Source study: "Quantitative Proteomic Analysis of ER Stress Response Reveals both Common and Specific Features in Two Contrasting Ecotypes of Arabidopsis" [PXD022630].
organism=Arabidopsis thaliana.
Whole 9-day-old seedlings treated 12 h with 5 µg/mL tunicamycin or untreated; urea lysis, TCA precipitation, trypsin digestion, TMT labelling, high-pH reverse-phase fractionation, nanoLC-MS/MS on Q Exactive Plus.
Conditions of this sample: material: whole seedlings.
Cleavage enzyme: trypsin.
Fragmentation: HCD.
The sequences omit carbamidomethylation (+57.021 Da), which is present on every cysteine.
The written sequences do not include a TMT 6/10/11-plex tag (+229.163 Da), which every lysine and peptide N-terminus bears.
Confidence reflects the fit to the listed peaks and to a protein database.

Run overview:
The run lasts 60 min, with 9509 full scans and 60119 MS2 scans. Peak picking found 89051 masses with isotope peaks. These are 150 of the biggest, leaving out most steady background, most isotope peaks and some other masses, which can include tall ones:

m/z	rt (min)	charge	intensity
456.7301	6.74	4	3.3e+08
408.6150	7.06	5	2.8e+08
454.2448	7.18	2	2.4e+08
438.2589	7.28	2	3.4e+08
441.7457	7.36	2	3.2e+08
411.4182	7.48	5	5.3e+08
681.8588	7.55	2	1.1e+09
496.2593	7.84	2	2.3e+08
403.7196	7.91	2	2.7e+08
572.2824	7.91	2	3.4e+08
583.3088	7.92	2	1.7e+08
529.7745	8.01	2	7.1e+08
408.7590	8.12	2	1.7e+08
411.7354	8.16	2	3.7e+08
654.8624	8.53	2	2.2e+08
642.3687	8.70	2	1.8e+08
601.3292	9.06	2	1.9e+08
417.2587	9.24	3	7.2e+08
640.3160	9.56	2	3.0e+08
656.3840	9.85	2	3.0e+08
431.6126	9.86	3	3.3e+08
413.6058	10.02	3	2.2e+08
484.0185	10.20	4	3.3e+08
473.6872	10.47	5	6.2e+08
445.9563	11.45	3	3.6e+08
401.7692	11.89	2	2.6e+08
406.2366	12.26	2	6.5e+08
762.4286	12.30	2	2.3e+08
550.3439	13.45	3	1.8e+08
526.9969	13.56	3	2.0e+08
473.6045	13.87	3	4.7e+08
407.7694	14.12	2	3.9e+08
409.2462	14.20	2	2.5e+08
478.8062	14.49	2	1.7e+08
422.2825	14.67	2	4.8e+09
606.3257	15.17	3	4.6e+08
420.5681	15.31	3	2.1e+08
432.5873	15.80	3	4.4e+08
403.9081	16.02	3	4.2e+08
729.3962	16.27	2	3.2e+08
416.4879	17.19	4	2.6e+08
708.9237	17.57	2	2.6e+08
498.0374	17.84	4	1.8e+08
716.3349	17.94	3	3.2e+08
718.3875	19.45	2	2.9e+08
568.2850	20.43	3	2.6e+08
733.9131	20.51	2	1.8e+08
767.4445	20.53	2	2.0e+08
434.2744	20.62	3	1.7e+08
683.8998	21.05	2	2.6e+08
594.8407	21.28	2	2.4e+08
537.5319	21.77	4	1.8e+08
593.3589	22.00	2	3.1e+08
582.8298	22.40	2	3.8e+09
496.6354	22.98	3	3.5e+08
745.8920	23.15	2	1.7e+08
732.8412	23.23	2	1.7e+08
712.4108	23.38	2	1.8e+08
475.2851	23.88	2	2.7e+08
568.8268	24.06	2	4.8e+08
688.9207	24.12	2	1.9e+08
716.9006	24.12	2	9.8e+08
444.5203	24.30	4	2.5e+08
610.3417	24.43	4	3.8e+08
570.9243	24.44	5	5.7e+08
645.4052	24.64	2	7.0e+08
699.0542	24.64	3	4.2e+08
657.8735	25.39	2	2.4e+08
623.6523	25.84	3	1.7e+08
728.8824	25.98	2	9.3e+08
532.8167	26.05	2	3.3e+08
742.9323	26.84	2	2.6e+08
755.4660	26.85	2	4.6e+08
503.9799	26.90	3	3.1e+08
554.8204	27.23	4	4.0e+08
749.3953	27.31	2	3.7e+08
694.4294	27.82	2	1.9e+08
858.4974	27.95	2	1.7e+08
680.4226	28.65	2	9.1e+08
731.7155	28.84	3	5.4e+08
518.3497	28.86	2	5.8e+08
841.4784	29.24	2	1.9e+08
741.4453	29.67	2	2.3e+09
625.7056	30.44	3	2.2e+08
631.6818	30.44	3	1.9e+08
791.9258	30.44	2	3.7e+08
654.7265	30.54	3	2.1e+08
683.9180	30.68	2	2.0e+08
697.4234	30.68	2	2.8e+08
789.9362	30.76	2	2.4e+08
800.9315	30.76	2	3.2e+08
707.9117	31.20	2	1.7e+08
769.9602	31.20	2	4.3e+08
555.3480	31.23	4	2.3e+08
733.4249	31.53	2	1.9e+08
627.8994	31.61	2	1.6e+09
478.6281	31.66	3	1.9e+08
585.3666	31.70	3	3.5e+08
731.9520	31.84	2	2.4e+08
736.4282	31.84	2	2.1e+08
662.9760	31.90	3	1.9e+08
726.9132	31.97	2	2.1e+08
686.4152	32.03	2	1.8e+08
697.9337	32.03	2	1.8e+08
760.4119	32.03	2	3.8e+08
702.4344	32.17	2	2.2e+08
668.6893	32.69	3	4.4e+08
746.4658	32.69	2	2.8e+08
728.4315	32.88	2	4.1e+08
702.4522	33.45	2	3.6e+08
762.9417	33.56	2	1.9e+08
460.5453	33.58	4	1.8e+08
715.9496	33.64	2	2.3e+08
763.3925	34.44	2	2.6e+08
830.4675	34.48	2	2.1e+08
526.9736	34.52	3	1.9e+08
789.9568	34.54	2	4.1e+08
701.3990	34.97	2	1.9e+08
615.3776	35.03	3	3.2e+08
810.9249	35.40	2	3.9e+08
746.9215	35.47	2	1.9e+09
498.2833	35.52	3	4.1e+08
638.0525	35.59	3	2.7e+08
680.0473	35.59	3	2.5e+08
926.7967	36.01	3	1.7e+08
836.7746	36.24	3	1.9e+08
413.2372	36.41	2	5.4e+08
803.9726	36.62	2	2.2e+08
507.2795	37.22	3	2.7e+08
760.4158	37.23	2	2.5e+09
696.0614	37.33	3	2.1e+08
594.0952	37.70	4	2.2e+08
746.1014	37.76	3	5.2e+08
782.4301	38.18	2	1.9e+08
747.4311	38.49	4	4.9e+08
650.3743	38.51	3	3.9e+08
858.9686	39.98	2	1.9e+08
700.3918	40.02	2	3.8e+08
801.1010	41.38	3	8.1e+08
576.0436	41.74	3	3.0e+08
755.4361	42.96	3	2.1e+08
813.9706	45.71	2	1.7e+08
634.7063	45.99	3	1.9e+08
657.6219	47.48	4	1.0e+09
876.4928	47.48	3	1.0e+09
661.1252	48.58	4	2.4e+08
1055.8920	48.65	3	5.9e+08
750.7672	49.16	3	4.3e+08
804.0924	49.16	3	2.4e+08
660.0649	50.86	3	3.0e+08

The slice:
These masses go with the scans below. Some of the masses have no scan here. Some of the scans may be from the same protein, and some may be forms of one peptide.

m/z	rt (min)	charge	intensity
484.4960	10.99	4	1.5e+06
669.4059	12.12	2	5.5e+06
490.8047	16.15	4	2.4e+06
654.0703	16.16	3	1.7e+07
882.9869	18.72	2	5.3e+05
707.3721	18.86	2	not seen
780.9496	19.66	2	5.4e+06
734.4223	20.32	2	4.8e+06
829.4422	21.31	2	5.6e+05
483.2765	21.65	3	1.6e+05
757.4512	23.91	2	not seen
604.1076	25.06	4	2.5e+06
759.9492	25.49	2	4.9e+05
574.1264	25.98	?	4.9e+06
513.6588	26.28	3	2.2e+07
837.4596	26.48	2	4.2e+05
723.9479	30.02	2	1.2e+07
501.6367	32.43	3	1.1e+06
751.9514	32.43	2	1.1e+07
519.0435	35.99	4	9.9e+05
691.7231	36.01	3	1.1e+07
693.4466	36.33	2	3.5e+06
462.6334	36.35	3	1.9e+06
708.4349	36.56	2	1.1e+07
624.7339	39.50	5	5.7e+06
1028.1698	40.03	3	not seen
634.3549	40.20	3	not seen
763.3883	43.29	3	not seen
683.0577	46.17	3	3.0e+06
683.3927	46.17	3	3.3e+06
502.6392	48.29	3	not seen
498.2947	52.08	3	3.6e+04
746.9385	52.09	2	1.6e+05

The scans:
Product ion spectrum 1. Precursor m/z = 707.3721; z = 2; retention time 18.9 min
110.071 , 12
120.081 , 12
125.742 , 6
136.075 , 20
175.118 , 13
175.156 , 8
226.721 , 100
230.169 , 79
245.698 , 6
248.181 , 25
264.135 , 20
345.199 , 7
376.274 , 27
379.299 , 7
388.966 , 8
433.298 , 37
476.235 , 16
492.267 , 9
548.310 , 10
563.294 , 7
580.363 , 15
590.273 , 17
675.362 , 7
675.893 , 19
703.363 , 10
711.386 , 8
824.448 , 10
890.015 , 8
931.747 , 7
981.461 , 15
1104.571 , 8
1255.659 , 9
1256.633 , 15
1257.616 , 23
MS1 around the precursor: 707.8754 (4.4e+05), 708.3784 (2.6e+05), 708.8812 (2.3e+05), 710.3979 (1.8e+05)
Peptide call: MDNIYDGK (confidence 99%)
Protein: hypothetical protein (AT9943_LOCUS17649, A0A7G2F699)
Annotated peaks: 136.075 (imm. Y), 230.169 (cleaved tag), 376.274 (y1), 433.298 (y2), 476.235 (b2), 548.310 (y3), 590.273 (b3), 675.362 (a4), 703.363 (b4), 711.386 (y4), 824.448 (y5), 981.461 (b6)

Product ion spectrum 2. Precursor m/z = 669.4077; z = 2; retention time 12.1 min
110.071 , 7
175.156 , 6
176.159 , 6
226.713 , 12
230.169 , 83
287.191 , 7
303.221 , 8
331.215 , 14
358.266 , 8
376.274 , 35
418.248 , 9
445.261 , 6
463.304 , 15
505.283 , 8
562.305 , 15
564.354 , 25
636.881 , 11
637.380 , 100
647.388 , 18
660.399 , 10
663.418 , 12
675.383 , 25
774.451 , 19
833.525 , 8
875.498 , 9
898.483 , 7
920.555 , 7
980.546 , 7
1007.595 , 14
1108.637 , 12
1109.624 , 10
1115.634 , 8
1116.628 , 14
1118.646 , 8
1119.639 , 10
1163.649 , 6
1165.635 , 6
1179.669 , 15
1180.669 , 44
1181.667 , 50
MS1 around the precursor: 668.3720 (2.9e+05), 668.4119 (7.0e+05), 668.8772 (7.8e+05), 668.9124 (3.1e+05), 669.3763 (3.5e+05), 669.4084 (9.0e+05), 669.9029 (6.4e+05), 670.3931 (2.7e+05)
Peptide call: TSSGLVTSK (confidence 90%)
Protein: Nucleic acid-binding, OB-fold-like protein (F24G16.250, Q9M1X8)
Annotated peaks: 230.169 (cleaved tag), 303.221 (a1), 331.215 (b1), 358.266 (y1-H2O), 376.274 (y1), 418.248 (b2), 463.304 (y2), 505.283 (b3), 562.305 (b4), 564.354 (y3), 647.388 (a5), 660.399 (prec-H2O(2+)), 663.418 (y4), 675.383 (b5), 774.451 (b6), 833.525 (y6), 875.498 (b7), 920.555 (y7), 1007.595 (y8)

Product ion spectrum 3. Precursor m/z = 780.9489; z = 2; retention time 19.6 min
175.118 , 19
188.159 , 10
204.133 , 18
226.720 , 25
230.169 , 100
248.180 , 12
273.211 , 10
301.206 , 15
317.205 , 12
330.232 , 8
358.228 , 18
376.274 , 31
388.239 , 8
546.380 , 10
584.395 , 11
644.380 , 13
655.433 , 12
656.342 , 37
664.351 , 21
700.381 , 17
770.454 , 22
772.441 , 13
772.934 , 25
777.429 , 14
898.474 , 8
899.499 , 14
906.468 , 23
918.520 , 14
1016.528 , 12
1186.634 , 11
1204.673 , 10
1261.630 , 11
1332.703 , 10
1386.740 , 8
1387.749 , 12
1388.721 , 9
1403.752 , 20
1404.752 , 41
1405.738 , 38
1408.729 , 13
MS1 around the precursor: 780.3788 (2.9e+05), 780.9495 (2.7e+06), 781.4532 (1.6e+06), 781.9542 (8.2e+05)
Peptide call: QLNDVESAVK (confidence 90%)
Protein: Probable plastid-lipid-associated protein 12, chloroplastic (PAP12, Q8LAP6)
Annotated peaks: 230.169 (cleaved tag), 330.232 (a1), 358.228 (b1), 376.274 (y1), 546.380 (y3), 700.381 (b4), 772.441 (prec-NH3(2+)), 1186.634 (y9-NH3)

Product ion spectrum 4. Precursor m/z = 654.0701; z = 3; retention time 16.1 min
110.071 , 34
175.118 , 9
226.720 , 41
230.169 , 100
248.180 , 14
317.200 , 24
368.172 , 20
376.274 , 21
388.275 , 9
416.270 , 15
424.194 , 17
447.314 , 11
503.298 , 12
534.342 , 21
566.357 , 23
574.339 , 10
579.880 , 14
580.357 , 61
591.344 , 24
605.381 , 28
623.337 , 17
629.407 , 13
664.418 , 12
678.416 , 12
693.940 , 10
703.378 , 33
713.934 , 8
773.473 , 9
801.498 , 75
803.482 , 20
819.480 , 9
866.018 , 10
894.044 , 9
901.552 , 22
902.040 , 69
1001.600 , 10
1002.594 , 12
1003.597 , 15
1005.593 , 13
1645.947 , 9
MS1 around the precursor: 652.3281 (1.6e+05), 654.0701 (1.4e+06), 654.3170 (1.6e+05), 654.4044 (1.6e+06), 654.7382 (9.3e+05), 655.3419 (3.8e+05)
Peptide call: SVSAEVKPVASAK (confidence 99%)
Protein: hypothetical protein (AT9943_LOCUS3190, A0A7G2DVQ6)
Annotated peaks: 230.169 (cleaved tag), 317.200 (b1), 376.274 (y1), 388.275 (a2), 416.270 (b2), 447.314 (y2), 503.298 (b3), 534.342 (y3), 574.339 (b4), 579.880 (y7(2+)), 580.357 (b7(2+)), 605.381 (y4), 629.407 (y8(2+)), 678.416 (b9(2+)), 693.940 (y9(2+)), 703.378 (b5), 713.934 (b10(2+)), 801.498 (y6)

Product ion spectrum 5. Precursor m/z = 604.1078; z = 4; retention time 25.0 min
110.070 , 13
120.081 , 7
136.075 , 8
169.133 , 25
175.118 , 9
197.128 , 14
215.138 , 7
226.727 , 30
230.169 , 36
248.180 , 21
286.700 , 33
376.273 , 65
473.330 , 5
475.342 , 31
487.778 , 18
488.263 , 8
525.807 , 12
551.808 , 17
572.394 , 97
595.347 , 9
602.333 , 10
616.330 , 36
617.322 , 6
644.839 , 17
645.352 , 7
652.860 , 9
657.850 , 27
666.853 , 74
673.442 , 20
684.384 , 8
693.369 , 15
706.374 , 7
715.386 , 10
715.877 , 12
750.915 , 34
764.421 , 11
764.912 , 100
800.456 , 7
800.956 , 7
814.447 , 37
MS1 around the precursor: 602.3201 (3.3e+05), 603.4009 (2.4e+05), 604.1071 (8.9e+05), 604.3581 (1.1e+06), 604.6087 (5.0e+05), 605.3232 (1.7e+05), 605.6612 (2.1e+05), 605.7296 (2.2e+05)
Peptide call: EEEKQETPVVLTPVK (confidence 99%)
Protein: NB-ARC domain-containing protein (C24_LOCUS24612, A0A5S9YBM1)
Annotated peaks: 169.133 (int PV-CO), 197.128 (int PV), 215.138 (int LT), 230.169 (cleaved tag), 286.700 (y3(2+)), 376.273 (y1), 475.342 (y2), 487.778 (b4(2+)), 551.808 (b5(2+)), 572.394 (y3), 616.330 (b6(2+)), 657.850 (b7-H2O(2+)), 666.853 (b7(2+)), 673.442 (y4), 706.374 (b8-H2O(2+)), 715.386 (b8(2+)), 715.877 (b8(2+)+i), 764.912 (b9(2+)), 814.447 (b10(2+))

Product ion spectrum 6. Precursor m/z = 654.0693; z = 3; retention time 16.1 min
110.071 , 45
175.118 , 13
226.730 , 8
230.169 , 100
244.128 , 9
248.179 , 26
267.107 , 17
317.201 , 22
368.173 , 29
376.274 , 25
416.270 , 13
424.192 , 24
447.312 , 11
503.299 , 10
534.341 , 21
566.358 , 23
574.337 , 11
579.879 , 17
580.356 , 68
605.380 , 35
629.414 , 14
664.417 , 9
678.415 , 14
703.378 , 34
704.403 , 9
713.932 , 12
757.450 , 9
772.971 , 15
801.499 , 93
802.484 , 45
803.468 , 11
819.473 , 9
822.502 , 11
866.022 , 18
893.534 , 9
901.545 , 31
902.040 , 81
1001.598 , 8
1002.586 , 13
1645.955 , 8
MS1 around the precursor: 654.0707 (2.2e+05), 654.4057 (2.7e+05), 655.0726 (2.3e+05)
Same precursor as scan 4 and at about the same time. Recurring here: that scan's b10(2+), y1, y2, y3, y4, y6, y7(2+) and y8(2+).
Peptide call: SVSAEVKPVASAK (confidence 99%)
Protein: hypothetical protein (AT9943_LOCUS3190, A0A7G2DVQ6)
Annotated peaks: 230.169 (cleaved tag), 317.201 (b1), 376.274 (y1), 416.270 (b2), 447.312 (y2), 503.299 (b3), 534.341 (y3), 574.337 (b4), 579.879 (y7(2+)), 580.356 (b7(2+)), 605.380 (y4), 629.414 (y8(2+)), 678.415 (b9(2+)), 703.378 (b5), 713.932 (b10(2+)), 757.450 (b11(2+)), 772.971 (y11(2+)), 801.499 (y6), 822.502 (y12(2+))

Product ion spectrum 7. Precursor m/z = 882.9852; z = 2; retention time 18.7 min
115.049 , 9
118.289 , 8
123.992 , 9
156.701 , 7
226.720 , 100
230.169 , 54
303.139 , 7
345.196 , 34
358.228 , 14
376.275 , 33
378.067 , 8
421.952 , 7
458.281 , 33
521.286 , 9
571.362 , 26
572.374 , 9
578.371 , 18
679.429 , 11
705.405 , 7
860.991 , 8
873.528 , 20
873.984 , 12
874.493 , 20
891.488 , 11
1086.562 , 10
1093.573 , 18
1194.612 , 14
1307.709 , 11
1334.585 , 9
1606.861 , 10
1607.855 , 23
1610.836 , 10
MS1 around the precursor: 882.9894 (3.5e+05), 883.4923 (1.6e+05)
Peptide call: DLLTGGGNETTTK (confidence 99%)
Protein: Linoleate 9S-lipoxygenase 1 (LOX1, Q06327)
Annotated peaks: 115.049 (int GG), 230.169 (cleaved tag), 345.196 (b1), 376.275 (y1), 458.281 (b2), 571.362 (b3), 572.374 (b3+i), 578.371 (y3), 679.429 (y4), 873.984 (prec-H2O(2+)), 874.493 (prec-NH3(2+)), 1086.562 (b9), 1093.573 (y9), 1194.612 (y10), 1307.709 (y11)

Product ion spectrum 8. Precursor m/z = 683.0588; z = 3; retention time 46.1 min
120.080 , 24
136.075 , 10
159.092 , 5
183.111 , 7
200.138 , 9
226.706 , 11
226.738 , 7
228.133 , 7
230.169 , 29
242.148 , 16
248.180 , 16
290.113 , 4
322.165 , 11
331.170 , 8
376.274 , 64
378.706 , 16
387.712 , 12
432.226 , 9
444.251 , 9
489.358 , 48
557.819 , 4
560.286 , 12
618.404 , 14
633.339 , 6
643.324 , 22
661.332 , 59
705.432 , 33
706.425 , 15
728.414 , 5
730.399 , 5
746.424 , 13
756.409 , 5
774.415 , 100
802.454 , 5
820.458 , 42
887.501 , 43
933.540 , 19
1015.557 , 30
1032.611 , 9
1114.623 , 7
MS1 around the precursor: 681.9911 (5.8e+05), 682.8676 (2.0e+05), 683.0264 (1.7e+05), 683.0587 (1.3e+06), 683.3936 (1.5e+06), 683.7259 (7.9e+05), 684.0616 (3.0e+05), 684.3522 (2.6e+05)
Peptide call: SDQTLIQVIDSEIK (confidence 99%)
Protein: hypothetical protein (AT9943_LOCUS13719, A0A7G2EXP0)
Annotated peaks: 200.138 (int QV-CO), 228.133 (int QV), 230.169 (cleaved tag), 242.148 (int IQ), 376.274 (y1), 432.226 (b2), 489.358 (y2), 560.286 (b3), 618.404 (y3), 633.339 (a4), 643.324 (b4-H2O), 661.332 (b4), 705.432 (y4), 706.425 (y4+i), 746.424 (a5), 756.409 (b5-H2O), 774.415 (b5), 802.454 (y5-H2O), 820.458 (y5), 887.501 (b6), 933.540 (y6), 1015.557 (b7), 1032.611 (y7), 1114.623 (b8)

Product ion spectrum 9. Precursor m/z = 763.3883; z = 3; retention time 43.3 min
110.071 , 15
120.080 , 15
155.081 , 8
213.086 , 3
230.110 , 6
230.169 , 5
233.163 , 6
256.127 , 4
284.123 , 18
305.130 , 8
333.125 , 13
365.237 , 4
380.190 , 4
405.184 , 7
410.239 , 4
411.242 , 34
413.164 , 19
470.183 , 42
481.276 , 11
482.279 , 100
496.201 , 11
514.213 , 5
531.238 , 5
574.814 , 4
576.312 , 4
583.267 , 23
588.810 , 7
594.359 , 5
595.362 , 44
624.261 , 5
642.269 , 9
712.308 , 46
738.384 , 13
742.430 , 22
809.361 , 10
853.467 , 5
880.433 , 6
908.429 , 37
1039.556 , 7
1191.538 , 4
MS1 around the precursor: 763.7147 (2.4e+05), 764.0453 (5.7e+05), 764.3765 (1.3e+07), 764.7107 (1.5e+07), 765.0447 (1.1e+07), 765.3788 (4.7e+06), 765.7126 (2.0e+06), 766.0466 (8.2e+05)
Peptide call: YEGDDVNMMLARSEAK selected as M+1 (confidence 60%) / RVSADSGSAGHWFRSPEGR (confidence 15%)
More than one peptide fits the precursor and some of the fragments.
Protein: Annexin D2 (ANN2, Q9XEE2), if the peptide is right
Annotated peaks, assuming the first: 230.169 (cleaved tag), 365.237 (a1), 410.239 (y5(2+)), 809.361 (b5), 880.433 (a6), 908.429 (b6)

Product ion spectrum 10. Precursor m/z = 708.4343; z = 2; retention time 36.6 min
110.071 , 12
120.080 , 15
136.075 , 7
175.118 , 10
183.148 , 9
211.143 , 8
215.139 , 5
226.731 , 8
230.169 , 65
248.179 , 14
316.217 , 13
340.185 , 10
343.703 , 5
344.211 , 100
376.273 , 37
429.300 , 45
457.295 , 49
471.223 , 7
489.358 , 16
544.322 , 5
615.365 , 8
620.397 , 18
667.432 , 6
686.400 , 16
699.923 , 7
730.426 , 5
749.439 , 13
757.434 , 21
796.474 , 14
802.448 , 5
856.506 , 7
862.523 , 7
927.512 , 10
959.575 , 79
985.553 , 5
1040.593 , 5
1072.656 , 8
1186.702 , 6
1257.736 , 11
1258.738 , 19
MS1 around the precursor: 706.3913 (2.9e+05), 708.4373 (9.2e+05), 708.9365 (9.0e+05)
Peptide call: NIPLEMLK (confidence 99%)
Protein: Linoleate 9S-lipoxygenase 1 (LOX1, Q06327)
Annotated peaks: 183.148 (int IP-CO), 211.143 (int IP), 230.169 (cleaved tag), 316.217 (a1), 340.185 (int PLE), 344.211 (b1), 376.273 (y1), 429.300 (a2), 457.295 (b2), 471.223 (int PLEM), 489.358 (y2), 620.397 (y3), 667.432 (b4), 699.923 (prec-NH3(2+)), 749.439 (y4), 796.474 (b5), 862.523 (y5), 927.512 (b6), 959.575 (y6), 1040.593 (b7), 1072.656 (y7)

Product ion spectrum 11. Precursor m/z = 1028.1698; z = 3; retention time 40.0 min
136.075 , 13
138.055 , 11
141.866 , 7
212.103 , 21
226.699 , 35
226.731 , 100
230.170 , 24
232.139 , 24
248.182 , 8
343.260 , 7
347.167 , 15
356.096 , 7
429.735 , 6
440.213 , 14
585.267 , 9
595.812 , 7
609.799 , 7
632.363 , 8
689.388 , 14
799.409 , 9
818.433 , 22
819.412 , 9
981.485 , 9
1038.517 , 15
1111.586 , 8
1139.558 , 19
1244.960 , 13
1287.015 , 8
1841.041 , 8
Peptide call: LGTMGEYGTPNIDIEEGYITITHN(+0.98)GR selected as M+1 (confidence 90%)
Protein: UDP-sulfoquinovose synthase, chloroplastic (SQD1, O48917)
Annotated peaks: 136.075 (imm. Y), 230.170 (cleaved tag), 232.139 (y2), 343.260 (b1), 347.167 (y3), 440.213 (int PNID), 585.267 (y5), 632.363 (b4), 689.388 (b5), 799.409 (y7), 818.433 (b6), 981.485 (b7), 1038.517 (b8), 1139.558 (b9)

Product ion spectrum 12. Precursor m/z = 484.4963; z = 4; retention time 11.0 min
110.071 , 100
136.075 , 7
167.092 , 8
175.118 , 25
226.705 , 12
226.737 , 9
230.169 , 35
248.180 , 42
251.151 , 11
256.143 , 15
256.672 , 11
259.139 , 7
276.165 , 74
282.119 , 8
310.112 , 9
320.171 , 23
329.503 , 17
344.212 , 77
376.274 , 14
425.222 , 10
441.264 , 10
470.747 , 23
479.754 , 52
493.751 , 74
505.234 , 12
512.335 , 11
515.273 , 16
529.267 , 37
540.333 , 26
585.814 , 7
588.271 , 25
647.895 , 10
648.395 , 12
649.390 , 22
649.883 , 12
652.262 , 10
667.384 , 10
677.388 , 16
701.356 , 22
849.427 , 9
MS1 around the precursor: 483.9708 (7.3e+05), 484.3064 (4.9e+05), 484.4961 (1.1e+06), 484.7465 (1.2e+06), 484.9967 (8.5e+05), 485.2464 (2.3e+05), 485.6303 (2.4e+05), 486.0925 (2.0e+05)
Peptide call: NPVHN(+0.98)GHALLM(+15.99)NDTR (confidence 95%)
Protein: ATP sulfurylase 2 (APS2, Q43870)
Annotated peaks: 110.071 (imm. H), 175.118 (y1), 230.169 (cleaved tag), 259.139 (y2-NH3), 276.165 (y2), 310.112 (int HN(+0.98)G), 329.503 (b7(3+)), 344.212 (b1), 425.222 (b6(2+)), 441.264 (b2), 493.751 (b7(2+)), 505.234 (y4), 512.335 (a3), 529.267 (b8(2+)), 540.333 (b3), 585.814 (b9(2+)), 588.271 (y5-CH4SO), 649.390 (a4), 652.262 (y5), 677.388 (b4), 701.356 (y6-CH4SO), 849.427 (b6)

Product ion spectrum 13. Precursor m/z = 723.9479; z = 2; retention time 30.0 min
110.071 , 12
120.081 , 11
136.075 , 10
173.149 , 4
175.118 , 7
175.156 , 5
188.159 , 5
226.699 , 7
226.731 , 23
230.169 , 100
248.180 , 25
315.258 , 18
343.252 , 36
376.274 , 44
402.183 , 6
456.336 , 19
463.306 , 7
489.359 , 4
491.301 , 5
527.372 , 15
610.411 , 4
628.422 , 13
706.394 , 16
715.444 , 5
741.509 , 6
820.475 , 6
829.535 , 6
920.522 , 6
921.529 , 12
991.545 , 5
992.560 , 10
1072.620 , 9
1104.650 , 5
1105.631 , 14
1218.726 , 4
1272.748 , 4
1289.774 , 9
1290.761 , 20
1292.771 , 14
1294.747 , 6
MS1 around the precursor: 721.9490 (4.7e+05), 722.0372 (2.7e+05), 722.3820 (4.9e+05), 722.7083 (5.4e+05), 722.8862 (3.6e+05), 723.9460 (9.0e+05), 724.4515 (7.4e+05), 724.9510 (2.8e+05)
Peptide call: LLATISQDK (confidence 99%)
Protein: Probable plastid-lipid-associated protein 12, chloroplastic (PAP12, Q8LAP6)
Annotated peaks: 230.169 (cleaved tag), 315.258 (a1), 343.252 (b1), 376.274 (y1), 456.336 (b2), 491.301 (y2), 527.372 (b3), 610.411 (b4-H2O), 628.422 (b4), 706.394 (y4), 715.444 (prec-NH3(2+)), 741.509 (b5), 920.522 (y6), 991.545 (y7), 1104.650 (y8)

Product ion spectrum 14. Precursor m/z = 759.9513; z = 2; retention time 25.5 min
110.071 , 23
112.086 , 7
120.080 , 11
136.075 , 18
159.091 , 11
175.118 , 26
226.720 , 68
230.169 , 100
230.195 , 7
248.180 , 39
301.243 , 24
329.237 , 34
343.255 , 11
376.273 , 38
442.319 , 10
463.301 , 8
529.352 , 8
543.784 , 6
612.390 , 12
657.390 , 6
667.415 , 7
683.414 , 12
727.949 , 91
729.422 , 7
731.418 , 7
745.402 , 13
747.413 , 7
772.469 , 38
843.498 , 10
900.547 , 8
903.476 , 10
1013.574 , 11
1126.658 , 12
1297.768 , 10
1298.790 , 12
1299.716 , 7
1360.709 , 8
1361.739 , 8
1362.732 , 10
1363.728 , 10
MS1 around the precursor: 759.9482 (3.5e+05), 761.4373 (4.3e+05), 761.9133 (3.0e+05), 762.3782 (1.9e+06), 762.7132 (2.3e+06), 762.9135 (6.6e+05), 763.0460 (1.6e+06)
Peptide call: VLSM(+15.99)APGLEK (confidence 99%)
Protein: ATP sulfurylase 2 (APS2, Q43870)
Annotated peaks: 230.169 (cleaved tag), 301.243 (a1), 329.237 (b1), 376.273 (y1), 442.319 (b2), 529.352 (b3), 612.390 (b4-CH4SO), 683.414 (b5-CH4SO), 727.949 (prec-CH4SO(2+)), 729.422 (b5-H2O), 747.413 (b5), 772.469 (y5), 843.498 (y6), 1013.574 (y8-CH4SO), 1126.658 (y9-CH4SO)

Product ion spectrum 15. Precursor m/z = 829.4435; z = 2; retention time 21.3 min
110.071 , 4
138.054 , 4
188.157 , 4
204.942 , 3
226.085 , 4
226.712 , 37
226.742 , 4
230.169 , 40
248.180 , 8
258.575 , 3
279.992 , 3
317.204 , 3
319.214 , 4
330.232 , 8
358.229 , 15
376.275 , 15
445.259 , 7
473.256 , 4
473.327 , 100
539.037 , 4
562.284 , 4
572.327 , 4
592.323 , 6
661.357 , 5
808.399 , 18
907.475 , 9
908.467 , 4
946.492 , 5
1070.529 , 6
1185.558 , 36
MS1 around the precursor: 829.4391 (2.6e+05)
Peptide call: QSFSEVYDPK (confidence 99%)
Protein: AT4g30600/F17I23_60 (At4g30600, Q9M0A0)
Annotated peaks: 230.169 (cleaved tag), 330.232 (a1), 358.229 (b1), 376.275 (y1), 445.259 (b2), 473.327 (y2), 592.323 (b3), 661.357 (b4-H2O), 808.399 (b5), 907.475 (b6), 908.467 (b6+i), 1070.529 (b7), 1185.558 (b8)

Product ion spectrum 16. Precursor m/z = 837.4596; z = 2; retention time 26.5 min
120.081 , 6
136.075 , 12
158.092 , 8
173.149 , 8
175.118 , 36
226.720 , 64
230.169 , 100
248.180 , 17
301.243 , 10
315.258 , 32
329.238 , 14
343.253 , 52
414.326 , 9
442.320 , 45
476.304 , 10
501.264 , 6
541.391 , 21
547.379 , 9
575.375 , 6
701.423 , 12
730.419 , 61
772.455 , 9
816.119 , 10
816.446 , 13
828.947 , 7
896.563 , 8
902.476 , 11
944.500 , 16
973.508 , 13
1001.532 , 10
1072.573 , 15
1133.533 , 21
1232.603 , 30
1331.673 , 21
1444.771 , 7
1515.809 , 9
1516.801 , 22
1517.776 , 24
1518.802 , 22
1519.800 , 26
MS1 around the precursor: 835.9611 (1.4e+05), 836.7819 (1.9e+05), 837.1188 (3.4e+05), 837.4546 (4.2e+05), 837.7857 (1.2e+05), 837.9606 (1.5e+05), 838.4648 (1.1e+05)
Peptide call: LVVCAGDGAVQSLR (confidence 99%)
Protein: Probable inactive shikimate kinase like 1, chloroplastic (SKL1, Q9LW20)
Annotated peaks: 158.092 (y1-NH3), 175.118 (y1), 230.169 (cleaved tag), 315.258 (a1), 343.253 (b1), 414.326 (a2), 442.320 (b2), 541.391 (b3), 701.423 (b4), 730.419 (y7), 772.455 (b5), 828.947 (prec-NH3(2+)), 902.476 (y9), 944.500 (b7), 973.508 (y10), 1001.532 (b8), 1072.573 (b9), 1133.533 (y11), 1232.603 (y12), 1331.673 (y13)

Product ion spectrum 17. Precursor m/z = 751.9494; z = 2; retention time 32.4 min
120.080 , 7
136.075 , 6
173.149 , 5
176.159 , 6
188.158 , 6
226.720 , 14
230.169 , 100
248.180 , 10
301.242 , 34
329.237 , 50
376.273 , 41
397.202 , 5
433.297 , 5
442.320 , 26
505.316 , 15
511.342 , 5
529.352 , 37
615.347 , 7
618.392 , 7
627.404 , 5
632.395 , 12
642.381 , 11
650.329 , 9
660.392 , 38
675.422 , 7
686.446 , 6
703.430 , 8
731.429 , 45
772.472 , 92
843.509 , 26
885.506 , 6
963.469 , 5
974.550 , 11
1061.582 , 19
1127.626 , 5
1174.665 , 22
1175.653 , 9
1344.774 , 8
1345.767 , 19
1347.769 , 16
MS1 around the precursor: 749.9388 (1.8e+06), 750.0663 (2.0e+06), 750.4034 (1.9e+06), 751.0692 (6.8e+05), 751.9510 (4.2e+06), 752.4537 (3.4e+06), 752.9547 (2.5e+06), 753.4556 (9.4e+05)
Relative to scan 14, the neutral mass is about 16.00 Da lighter. The peaks in common include scan 14's b1, b2, b3, y1, y5 and y6.
Peptide call: VLSMAPGLEK (confidence 99%)
Protein: ATP sulfurylase 2 (APS2, Q43870)
Annotated peaks: 230.169 (cleaved tag), 301.242 (a1), 329.237 (b1), 376.273 (y1), 397.202 (int PGLE), 442.320 (b2), 505.316 (y2), 511.342 (b3-H2O), 529.352 (b3), 632.395 (a4), 642.381 (b4-H2O), 660.392 (b4), 675.422 (y4), 703.430 (a5), 731.429 (b5), 772.472 (y5), 843.509 (y6), 885.506 (b7), 974.550 (y7), 1061.582 (y8), 1127.626 (b9), 1174.665 (y9), 1175.653 (y9+i)

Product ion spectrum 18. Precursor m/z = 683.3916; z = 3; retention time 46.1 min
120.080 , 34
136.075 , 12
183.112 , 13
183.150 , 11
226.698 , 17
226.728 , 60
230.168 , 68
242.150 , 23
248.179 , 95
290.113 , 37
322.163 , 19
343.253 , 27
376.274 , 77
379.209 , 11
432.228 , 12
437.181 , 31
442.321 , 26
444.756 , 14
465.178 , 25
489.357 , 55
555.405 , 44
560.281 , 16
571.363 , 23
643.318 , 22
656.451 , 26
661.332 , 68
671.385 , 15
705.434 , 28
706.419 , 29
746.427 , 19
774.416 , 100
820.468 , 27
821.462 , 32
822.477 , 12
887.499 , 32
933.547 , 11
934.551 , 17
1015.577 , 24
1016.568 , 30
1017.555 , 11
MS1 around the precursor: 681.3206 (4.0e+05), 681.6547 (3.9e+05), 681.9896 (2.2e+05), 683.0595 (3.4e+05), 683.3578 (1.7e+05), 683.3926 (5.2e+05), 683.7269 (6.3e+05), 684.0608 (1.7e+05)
Peptide call: SDQTLIQVIDSEIK selected as M+1 (confidence 99%)
Protein: hypothetical protein (AT9943_LOCUS13719, A0A7G2EXP0)
Annotated peaks: 230.168 (cleaved tag), 376.274 (y1), 432.228 (b2), 489.357 (y2), 560.281 (b3), 643.318 (b4-H2O), 661.332 (b4), 705.434 (y4), 746.427 (a5), 774.416 (b5), 887.499 (b6), 933.547 (y6), 934.551 (y6+i)

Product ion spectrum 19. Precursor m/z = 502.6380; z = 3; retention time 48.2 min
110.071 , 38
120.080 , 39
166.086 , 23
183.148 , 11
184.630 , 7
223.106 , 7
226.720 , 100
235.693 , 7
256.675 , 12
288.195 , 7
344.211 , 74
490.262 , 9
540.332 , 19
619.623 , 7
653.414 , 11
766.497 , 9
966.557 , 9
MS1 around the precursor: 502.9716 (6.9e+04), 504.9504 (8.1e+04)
Peptide call: NPVLLLHPLGGF (confidence 99%)
Protein: ATP sulfurylase 2 (APS2, Q43870)
Annotated peaks: 110.071 (imm. H), 120.080 (imm. F), 166.086 (y1), 223.106 (y2), 344.211 (b1), 490.262 (y5), 540.332 (b3), 653.414 (b4), 766.497 (b5)

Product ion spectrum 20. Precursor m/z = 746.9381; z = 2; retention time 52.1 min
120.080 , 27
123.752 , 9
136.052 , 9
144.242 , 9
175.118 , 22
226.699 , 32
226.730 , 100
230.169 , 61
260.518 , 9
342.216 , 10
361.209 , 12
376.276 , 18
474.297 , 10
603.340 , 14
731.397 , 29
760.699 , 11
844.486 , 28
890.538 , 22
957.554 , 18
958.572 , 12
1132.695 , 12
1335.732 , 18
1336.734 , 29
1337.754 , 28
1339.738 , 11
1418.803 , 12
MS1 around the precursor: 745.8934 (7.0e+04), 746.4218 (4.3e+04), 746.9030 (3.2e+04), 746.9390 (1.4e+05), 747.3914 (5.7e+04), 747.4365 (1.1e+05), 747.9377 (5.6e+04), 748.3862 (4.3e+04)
Peptide call: MLEQLLIFTR (confidence 99%)
Protein: AT4g30600/F17I23_60 (At4g30600, Q9M0A0)
Annotated peaks: 120.080 (imm. F), 175.118 (y1), 230.169 (cleaved tag), 361.209 (b1), 474.297 (b2), 603.340 (b3), 731.397 (b4), 844.486 (b5), 890.538 (y7), 957.554 (b6), 958.572 (b6+i), 1132.695 (y9)

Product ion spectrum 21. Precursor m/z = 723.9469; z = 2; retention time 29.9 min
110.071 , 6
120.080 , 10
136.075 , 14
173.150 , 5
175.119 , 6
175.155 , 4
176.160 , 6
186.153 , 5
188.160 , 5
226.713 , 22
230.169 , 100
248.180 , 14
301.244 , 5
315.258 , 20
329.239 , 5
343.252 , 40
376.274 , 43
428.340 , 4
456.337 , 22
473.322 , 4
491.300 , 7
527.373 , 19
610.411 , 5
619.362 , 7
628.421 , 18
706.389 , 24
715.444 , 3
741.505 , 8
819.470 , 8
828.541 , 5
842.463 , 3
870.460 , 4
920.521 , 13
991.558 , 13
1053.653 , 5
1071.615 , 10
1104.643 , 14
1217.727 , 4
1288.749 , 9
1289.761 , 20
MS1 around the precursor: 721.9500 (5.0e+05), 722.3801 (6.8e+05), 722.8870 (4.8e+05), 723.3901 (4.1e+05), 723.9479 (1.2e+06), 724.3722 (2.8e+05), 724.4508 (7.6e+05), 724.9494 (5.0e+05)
The same precursor as scan 13 and at about the same time. Shared peaks include scan 13's b4, b5, y1, y2, y4, y6, y7 and y8.
Peptide call: LLATISQDK (confidence 99%)
Protein: Probable plastid-lipid-associated protein 12, chloroplastic (PAP12, Q8LAP6)
Annotated peaks: 230.169 (cleaved tag), 315.258 (a1), 343.252 (b1), 376.274 (y1), 428.340 (a2), 456.337 (b2), 491.300 (y2), 527.373 (b3), 610.411 (b4-H2O), 619.362 (y3), 628.421 (b4), 706.389 (y4), 741.505 (b5), 819.470 (y5), 828.541 (b6), 920.521 (y6), 991.558 (y7), 1071.615 (b8), 1104.643 (y8)

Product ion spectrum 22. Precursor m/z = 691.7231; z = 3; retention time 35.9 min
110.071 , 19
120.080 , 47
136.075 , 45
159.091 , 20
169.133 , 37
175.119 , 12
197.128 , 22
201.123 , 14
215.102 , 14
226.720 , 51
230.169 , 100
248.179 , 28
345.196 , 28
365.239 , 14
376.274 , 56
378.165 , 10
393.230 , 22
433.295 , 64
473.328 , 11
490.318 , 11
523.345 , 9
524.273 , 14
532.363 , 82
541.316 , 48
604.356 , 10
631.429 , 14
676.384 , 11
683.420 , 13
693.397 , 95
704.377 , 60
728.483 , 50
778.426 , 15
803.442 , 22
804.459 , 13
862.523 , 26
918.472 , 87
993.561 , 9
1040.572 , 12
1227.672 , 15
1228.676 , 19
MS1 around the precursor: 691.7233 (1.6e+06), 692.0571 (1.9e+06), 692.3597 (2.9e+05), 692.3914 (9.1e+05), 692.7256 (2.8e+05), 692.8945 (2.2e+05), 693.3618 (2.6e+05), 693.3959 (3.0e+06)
Peptide call: DPVYVDLEANPVVGK (confidence 99%)
Protein: hypothetical protein (AT9943_LOCUS3190, A0A7G2DVQ6)
Annotated peaks: 136.075 (imm. Y), 169.133 (int PV-CO), 197.128 (int PV), 215.102 (int VD), 230.169 (cleaved tag), 345.196 (b1), 376.274 (y1), 378.165 (int YVD), 433.295 (y2), 532.363 (y3), 541.316 (b3), 631.429 (y4), 676.384 (y11-H2O(2+)), 704.377 (b4), 728.483 (y5), 803.442 (b5), 918.472 (b6)

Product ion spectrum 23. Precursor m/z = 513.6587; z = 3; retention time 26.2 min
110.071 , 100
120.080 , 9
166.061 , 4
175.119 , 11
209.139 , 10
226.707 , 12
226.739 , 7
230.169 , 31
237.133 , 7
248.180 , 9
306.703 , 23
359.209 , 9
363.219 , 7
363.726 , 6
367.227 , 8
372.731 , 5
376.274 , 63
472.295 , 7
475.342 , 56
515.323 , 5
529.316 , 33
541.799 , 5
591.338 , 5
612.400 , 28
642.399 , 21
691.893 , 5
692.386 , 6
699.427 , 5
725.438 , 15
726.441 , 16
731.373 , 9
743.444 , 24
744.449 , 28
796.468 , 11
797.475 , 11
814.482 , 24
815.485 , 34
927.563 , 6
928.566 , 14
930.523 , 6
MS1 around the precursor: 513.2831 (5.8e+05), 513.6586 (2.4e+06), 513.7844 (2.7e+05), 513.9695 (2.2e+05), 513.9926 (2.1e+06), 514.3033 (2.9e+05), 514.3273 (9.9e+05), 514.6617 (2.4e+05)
Peptide call: ELGITAIHVK (confidence 99%)
Protein: Small ribosomal subunit protein uS11x (RPS14C, P42036)
Annotated peaks: 110.071 (imm. H), 209.139 (int HV-CO), 230.169 (cleaved tag), 237.133 (int HV), 306.703 (y3(2+)), 359.209 (b1), 376.274 (y1), 472.295 (b2), 475.342 (y2), 529.316 (b3), 612.400 (y3), 642.399 (b4), 725.438 (b5-H2O), 743.444 (b5), 796.468 (b6-H2O), 814.482 (b6), 927.563 (b7)

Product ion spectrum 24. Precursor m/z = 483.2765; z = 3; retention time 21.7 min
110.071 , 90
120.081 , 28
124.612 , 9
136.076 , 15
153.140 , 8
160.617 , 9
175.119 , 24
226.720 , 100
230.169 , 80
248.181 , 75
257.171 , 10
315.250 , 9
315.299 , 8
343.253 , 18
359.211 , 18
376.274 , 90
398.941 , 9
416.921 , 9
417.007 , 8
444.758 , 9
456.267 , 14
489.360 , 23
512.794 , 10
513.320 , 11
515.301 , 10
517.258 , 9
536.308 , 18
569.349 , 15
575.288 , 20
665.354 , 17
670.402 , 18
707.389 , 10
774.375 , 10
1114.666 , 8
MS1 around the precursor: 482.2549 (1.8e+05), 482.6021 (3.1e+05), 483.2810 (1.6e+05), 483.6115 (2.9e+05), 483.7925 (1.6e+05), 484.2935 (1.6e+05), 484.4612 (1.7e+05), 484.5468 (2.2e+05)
Peptide call: EPLTLECK (confidence 98%)
Protein: a variant or close relative of hypothetical protein (AT9943_LOCUS17649, A0A7G2F699)
Annotated peaks: 230.169 (cleaved tag), 359.211 (b1), 376.274 (y1), 456.267 (b2), 536.308 (y2), 569.349 (b3), 665.354 (y3), 670.402 (b4)

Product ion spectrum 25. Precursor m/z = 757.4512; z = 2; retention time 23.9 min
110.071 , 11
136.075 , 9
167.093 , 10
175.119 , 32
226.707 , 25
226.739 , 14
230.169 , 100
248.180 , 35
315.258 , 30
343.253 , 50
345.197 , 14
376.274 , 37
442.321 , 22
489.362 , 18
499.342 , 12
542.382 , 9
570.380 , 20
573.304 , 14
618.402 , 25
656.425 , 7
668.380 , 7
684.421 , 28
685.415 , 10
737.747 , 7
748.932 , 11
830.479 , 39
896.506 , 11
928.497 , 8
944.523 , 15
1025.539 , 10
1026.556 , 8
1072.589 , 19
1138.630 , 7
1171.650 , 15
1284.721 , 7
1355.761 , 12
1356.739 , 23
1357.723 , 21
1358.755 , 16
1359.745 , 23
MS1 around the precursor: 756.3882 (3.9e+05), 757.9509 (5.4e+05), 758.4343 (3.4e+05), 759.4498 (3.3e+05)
Peptide call: LVGANPDEIK (confidence 99%)
Protein: Thioredoxin-like protein CXXS1 (CXXS1, Q8LDI5)
Annotated peaks: 230.169 (cleaved tag), 315.258 (a1), 343.253 (b1), 376.274 (y1), 442.321 (b2), 489.362 (y2), 499.342 (b3), 542.382 (a4), 570.380 (b4), 618.402 (y3), 656.425 (a5), 684.421 (b5), 685.415 (b5+i), 748.932 (prec-NH3(2+)), 830.479 (y5), 896.506 (b7), 944.523 (y6), 1025.539 (b8), 1026.556 (b8+i), 1072.589 (y8), 1138.630 (b9), 1171.650 (y9)

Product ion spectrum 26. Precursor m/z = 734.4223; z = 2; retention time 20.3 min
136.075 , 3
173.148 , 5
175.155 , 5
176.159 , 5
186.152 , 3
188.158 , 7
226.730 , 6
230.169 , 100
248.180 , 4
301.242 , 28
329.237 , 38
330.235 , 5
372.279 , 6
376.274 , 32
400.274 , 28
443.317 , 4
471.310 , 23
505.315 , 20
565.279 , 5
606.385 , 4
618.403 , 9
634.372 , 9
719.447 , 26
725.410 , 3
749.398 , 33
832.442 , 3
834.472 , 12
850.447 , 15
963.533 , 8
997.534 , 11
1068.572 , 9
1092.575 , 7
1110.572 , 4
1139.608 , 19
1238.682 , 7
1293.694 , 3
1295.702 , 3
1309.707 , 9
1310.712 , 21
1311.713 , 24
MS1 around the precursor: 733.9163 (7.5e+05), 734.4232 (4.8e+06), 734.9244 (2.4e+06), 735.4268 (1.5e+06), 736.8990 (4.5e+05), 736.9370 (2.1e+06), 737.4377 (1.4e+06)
Peptide call: VAAYDTIEK (confidence 99%)
Protein: ATP sulfurylase 2 (APS2, Q43870)
Annotated peaks: 136.075 (imm. Y), 230.169 (cleaved tag), 301.242 (a1), 329.237 (b1), 330.235 (b1+i), 372.279 (a2), 376.274 (y1), 400.274 (b2), 443.317 (a3), 471.310 (b3), 505.315 (y2), 606.385 (a4), 618.403 (y3), 634.372 (b4), 719.447 (y4), 725.410 (prec-H2O(2+)), 749.398 (b5), 832.442 (b6-H2O), 834.472 (y5), 850.447 (b6), 963.533 (b7), 997.534 (y6), 1068.572 (y7), 1092.575 (b8), 1139.608 (y8)

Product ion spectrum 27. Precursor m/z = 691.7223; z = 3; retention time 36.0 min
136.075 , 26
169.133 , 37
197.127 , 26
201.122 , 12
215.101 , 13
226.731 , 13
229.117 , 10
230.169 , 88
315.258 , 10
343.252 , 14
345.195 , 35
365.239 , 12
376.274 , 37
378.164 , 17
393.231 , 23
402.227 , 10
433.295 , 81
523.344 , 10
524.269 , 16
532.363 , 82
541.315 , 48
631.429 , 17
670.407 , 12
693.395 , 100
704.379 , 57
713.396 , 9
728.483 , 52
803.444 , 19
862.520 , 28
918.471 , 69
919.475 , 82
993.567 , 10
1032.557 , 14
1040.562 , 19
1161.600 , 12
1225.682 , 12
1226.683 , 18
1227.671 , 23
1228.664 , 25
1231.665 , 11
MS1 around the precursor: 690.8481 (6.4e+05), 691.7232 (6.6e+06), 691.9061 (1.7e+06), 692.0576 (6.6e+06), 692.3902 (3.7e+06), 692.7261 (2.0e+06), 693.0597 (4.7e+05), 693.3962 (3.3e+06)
The same precursor as scan 22 and at about the same time. Recurring here: scan 22's b4, b5, b6, y1, y2, y3, y4 and y5.
Peptide call: DPVYVDLEANPVVGK (confidence 99%)
Protein: hypothetical protein (AT9943_LOCUS3190, A0A7G2DVQ6)
Annotated peaks: 136.075 (imm. Y), 169.133 (int PV-CO), 197.127 (int PV), 201.122 (int DL-CO), 215.101 (int VD), 229.117 (int DL), 230.169 (cleaved tag), 345.195 (b1), 376.274 (y1), 378.164 (int YVD), 433.295 (y2), 532.363 (y3), 541.315 (b3), 631.429 (y4), 704.379 (b4), 728.483 (y5), 803.444 (b5), 918.471 (b6)

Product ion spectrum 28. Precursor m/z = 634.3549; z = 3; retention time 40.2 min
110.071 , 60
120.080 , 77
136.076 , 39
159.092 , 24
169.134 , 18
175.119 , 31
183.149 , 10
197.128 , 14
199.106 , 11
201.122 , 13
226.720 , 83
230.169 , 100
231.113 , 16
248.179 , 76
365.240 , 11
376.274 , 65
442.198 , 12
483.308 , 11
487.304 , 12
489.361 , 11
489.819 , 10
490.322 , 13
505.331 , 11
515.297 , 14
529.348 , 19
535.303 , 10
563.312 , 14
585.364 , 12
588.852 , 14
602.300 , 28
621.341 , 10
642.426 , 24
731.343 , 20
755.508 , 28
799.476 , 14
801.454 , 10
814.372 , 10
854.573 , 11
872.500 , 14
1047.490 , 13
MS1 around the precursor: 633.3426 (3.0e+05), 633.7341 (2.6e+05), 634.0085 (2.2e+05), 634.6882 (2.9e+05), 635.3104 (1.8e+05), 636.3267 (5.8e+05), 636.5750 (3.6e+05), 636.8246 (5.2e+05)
Peptide call: EQDETSQVLIQILR (confidence 99%)
Protein: hypothetical protein (AT9943_LOCUS17649, A0A7G2F699)
Annotated peaks: 175.119 (y1), 230.169 (cleaved tag), 483.308 (y8-NH3(2+)), 529.348 (y4), 602.300 (b3), 642.426 (y5), 731.343 (b4), 755.508 (y6), 814.372 (b5-H2O), 854.573 (y7), 1047.490 (b7)

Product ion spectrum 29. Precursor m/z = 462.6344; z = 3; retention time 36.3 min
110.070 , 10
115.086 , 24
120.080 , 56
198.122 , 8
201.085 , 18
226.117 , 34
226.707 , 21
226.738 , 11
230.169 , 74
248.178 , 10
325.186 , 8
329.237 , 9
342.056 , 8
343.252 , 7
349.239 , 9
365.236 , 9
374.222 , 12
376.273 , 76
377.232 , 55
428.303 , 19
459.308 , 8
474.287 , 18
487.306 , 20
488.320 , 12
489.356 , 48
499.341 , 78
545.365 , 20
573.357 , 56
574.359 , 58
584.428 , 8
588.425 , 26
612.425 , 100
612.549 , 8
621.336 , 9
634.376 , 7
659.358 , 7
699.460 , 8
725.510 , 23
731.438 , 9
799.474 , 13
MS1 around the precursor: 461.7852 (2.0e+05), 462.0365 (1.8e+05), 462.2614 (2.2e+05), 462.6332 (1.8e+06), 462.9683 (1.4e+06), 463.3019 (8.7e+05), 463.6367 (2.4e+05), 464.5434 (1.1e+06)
Peptide call: FPVPQVIK (confidence 99%)
Protein: Linoleate 9S-lipoxygenase 1 (LOX1, Q06327)
Annotated peaks: 120.080 (imm. F), 230.169 (cleaved tag), 325.186 (int VPQ), 349.239 (a1), 376.273 (y1), 377.232 (b1), 474.287 (b2), 489.356 (y2), 545.365 (a3), 573.357 (b3), 588.425 (y3), 699.460 (y4-NH3)

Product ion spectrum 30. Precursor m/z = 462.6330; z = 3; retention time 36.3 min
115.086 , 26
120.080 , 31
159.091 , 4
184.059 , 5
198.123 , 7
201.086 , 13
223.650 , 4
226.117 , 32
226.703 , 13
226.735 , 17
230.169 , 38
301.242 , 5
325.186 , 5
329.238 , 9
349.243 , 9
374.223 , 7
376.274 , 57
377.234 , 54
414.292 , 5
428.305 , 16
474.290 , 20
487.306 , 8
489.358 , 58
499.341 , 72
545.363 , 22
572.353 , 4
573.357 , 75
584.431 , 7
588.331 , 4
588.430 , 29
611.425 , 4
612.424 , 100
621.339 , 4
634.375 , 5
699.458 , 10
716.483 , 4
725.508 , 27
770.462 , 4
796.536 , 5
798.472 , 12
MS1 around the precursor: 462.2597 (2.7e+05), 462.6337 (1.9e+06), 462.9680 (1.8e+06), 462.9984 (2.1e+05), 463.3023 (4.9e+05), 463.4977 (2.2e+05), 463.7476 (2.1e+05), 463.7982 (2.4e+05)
The same precursor as scan 29 and at about the same time. The peaks in common include scan 29's b1, b2, b3, y1, y2 and y3.
Peptide call: FPVPQVIK (confidence 99%)
Protein: Linoleate 9S-lipoxygenase 1 (LOX1, Q06327)
Annotated peaks: 120.080 (imm. F), 198.123 (int PQ-CO), 226.117 (int PQ), 230.169 (cleaved tag), 325.186 (int VPQ), 349.243 (a1), 376.274 (y1), 377.234 (b1), 474.290 (b2), 489.358 (y2), 545.363 (a3), 573.357 (b3), 588.430 (y3), 699.458 (y4-NH3), 716.483 (y4), 770.462 (a5), 798.472 (b5)

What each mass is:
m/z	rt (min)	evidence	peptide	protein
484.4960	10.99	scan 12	NPVHN(+0.98)GHALLM(+15.99)NDTR	APS2
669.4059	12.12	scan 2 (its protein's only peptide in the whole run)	TSSGLVTSK	F24G16.250 (rests on one peptide)
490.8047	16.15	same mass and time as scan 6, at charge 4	SVSAEVKPVASAK	hypothetical protein (A0A7G2DVQ6)
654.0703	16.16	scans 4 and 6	SVSAEVKPVASAK	hypothetical protein (A0A7G2DVQ6)
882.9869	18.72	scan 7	DLLTGGGNETTTK	LOX1
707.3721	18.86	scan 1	MDNIYDGK	hypothetical protein (A0A7G2F699)
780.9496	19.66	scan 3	QLNDVESAVK	PAP12
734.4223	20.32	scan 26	VAAYDTIEK	APS2
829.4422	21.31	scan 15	QSFSEVYDPK	AT4g30600/F17I23_60 (Q9M0A0)
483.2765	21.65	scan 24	EPLTLECK	a variant or close relative of hypothetical protein (A0A7G2F699)
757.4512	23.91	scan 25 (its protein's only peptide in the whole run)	LVGANPDEIK	CXXS1 (rests on one peptide)
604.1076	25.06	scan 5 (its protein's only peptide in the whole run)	EEEKQETPVVLTPVK	NB-ARC domain-containing protein (A0A5S9YBM1) (rests on one peptide)
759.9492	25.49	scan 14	VLSM(+15.99)APGLEK	APS2
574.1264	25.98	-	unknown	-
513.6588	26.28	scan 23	ELGITAIHVK	RPS14C
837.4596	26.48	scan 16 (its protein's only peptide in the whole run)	LVVCAGDGAVQSLR	SKL1 (rests on one peptide)
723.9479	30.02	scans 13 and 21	LLATISQDK	PAP12
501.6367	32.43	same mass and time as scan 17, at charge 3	VLSMAPGLEK	APS2
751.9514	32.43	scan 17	VLSMAPGLEK	APS2
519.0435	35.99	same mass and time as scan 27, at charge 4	DPVYVDLEANPVVGK	hypothetical protein (A0A7G2DVQ6)
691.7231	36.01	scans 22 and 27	DPVYVDLEANPVVGK	hypothetical protein (A0A7G2DVQ6)
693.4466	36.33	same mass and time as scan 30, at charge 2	FPVPQVIK	LOX1
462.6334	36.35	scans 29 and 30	FPVPQVIK	LOX1
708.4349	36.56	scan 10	NIPLEMLK	LOX1
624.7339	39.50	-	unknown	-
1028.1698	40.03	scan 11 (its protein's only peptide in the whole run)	LGTMGEYGTPNIDIEEGYITITHN(+0.98)GR selected as M+1	SQD1 (rests on one peptide)
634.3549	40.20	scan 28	EQDETSQVLIQILR	hypothetical protein (A0A7G2F699)
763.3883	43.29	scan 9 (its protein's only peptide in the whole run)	YEGDDVNMMLARSEAK selected as M+1 (uncertain)	ANN2, if the peptide is right (rests on one peptide)
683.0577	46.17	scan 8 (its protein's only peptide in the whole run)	SDQTLIQVIDSEIK	hypothetical protein (A0A7G2EXP0) (rests on one peptide)
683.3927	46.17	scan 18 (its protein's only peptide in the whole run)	SDQTLIQVIDSEIK selected as M+1	hypothetical protein (A0A7G2EXP0) (rests on one peptide)
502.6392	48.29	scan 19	NPVLLLHPLGGF	APS2
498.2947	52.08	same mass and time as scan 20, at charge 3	MLEQLLIFTR	AT4g30600/F17I23_60 (Q9M0A0)
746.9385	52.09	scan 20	MLEQLLIFTR	AT4g30600/F17I23_60 (Q9M0A0)

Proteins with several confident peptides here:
- Scans 1, 24 and 28: 3 peptides of hypothetical protein (AT9943_LOCUS17649, A0A7G2F699) or of its close relatives.
- Scans 3, 13 and 21: 2 peptides of Probable plastid-lipid-associated protein 12, chloroplastic (PAP12, Q8LAP6). These scans cover residues 96-105 and 262-270 of its 409 residues.
- Scans 4, 6, 22 and 27: 2 peptides of hypothetical protein (AT9943_LOCUS3190, A0A7G2DVQ6). These scans cover residues 171-185 and 219-231 of its 320 residues.
- Scans 7, 10, 29 and 30: 3 peptides of Linoleate 9S-lipoxygenase 1 (LOX1, Q06327). These scans cover residues 7-19, 327-334 and 347-354 of its 859 residues.
- Scans 12, 14, 17, 19 and 26: 4 peptides of ATP sulfurylase 2 (APS2, Q43870). These scans cover residues 264-278, 288-299, 387-396 and 404-412 of its 476 residues.
- Scans 15 and 20: 2 peptides of AT4g30600/F17I23_60 (At4g30600, Q9M0A0). These scans cover residues 1-10 and 93-102 of its 634 residues.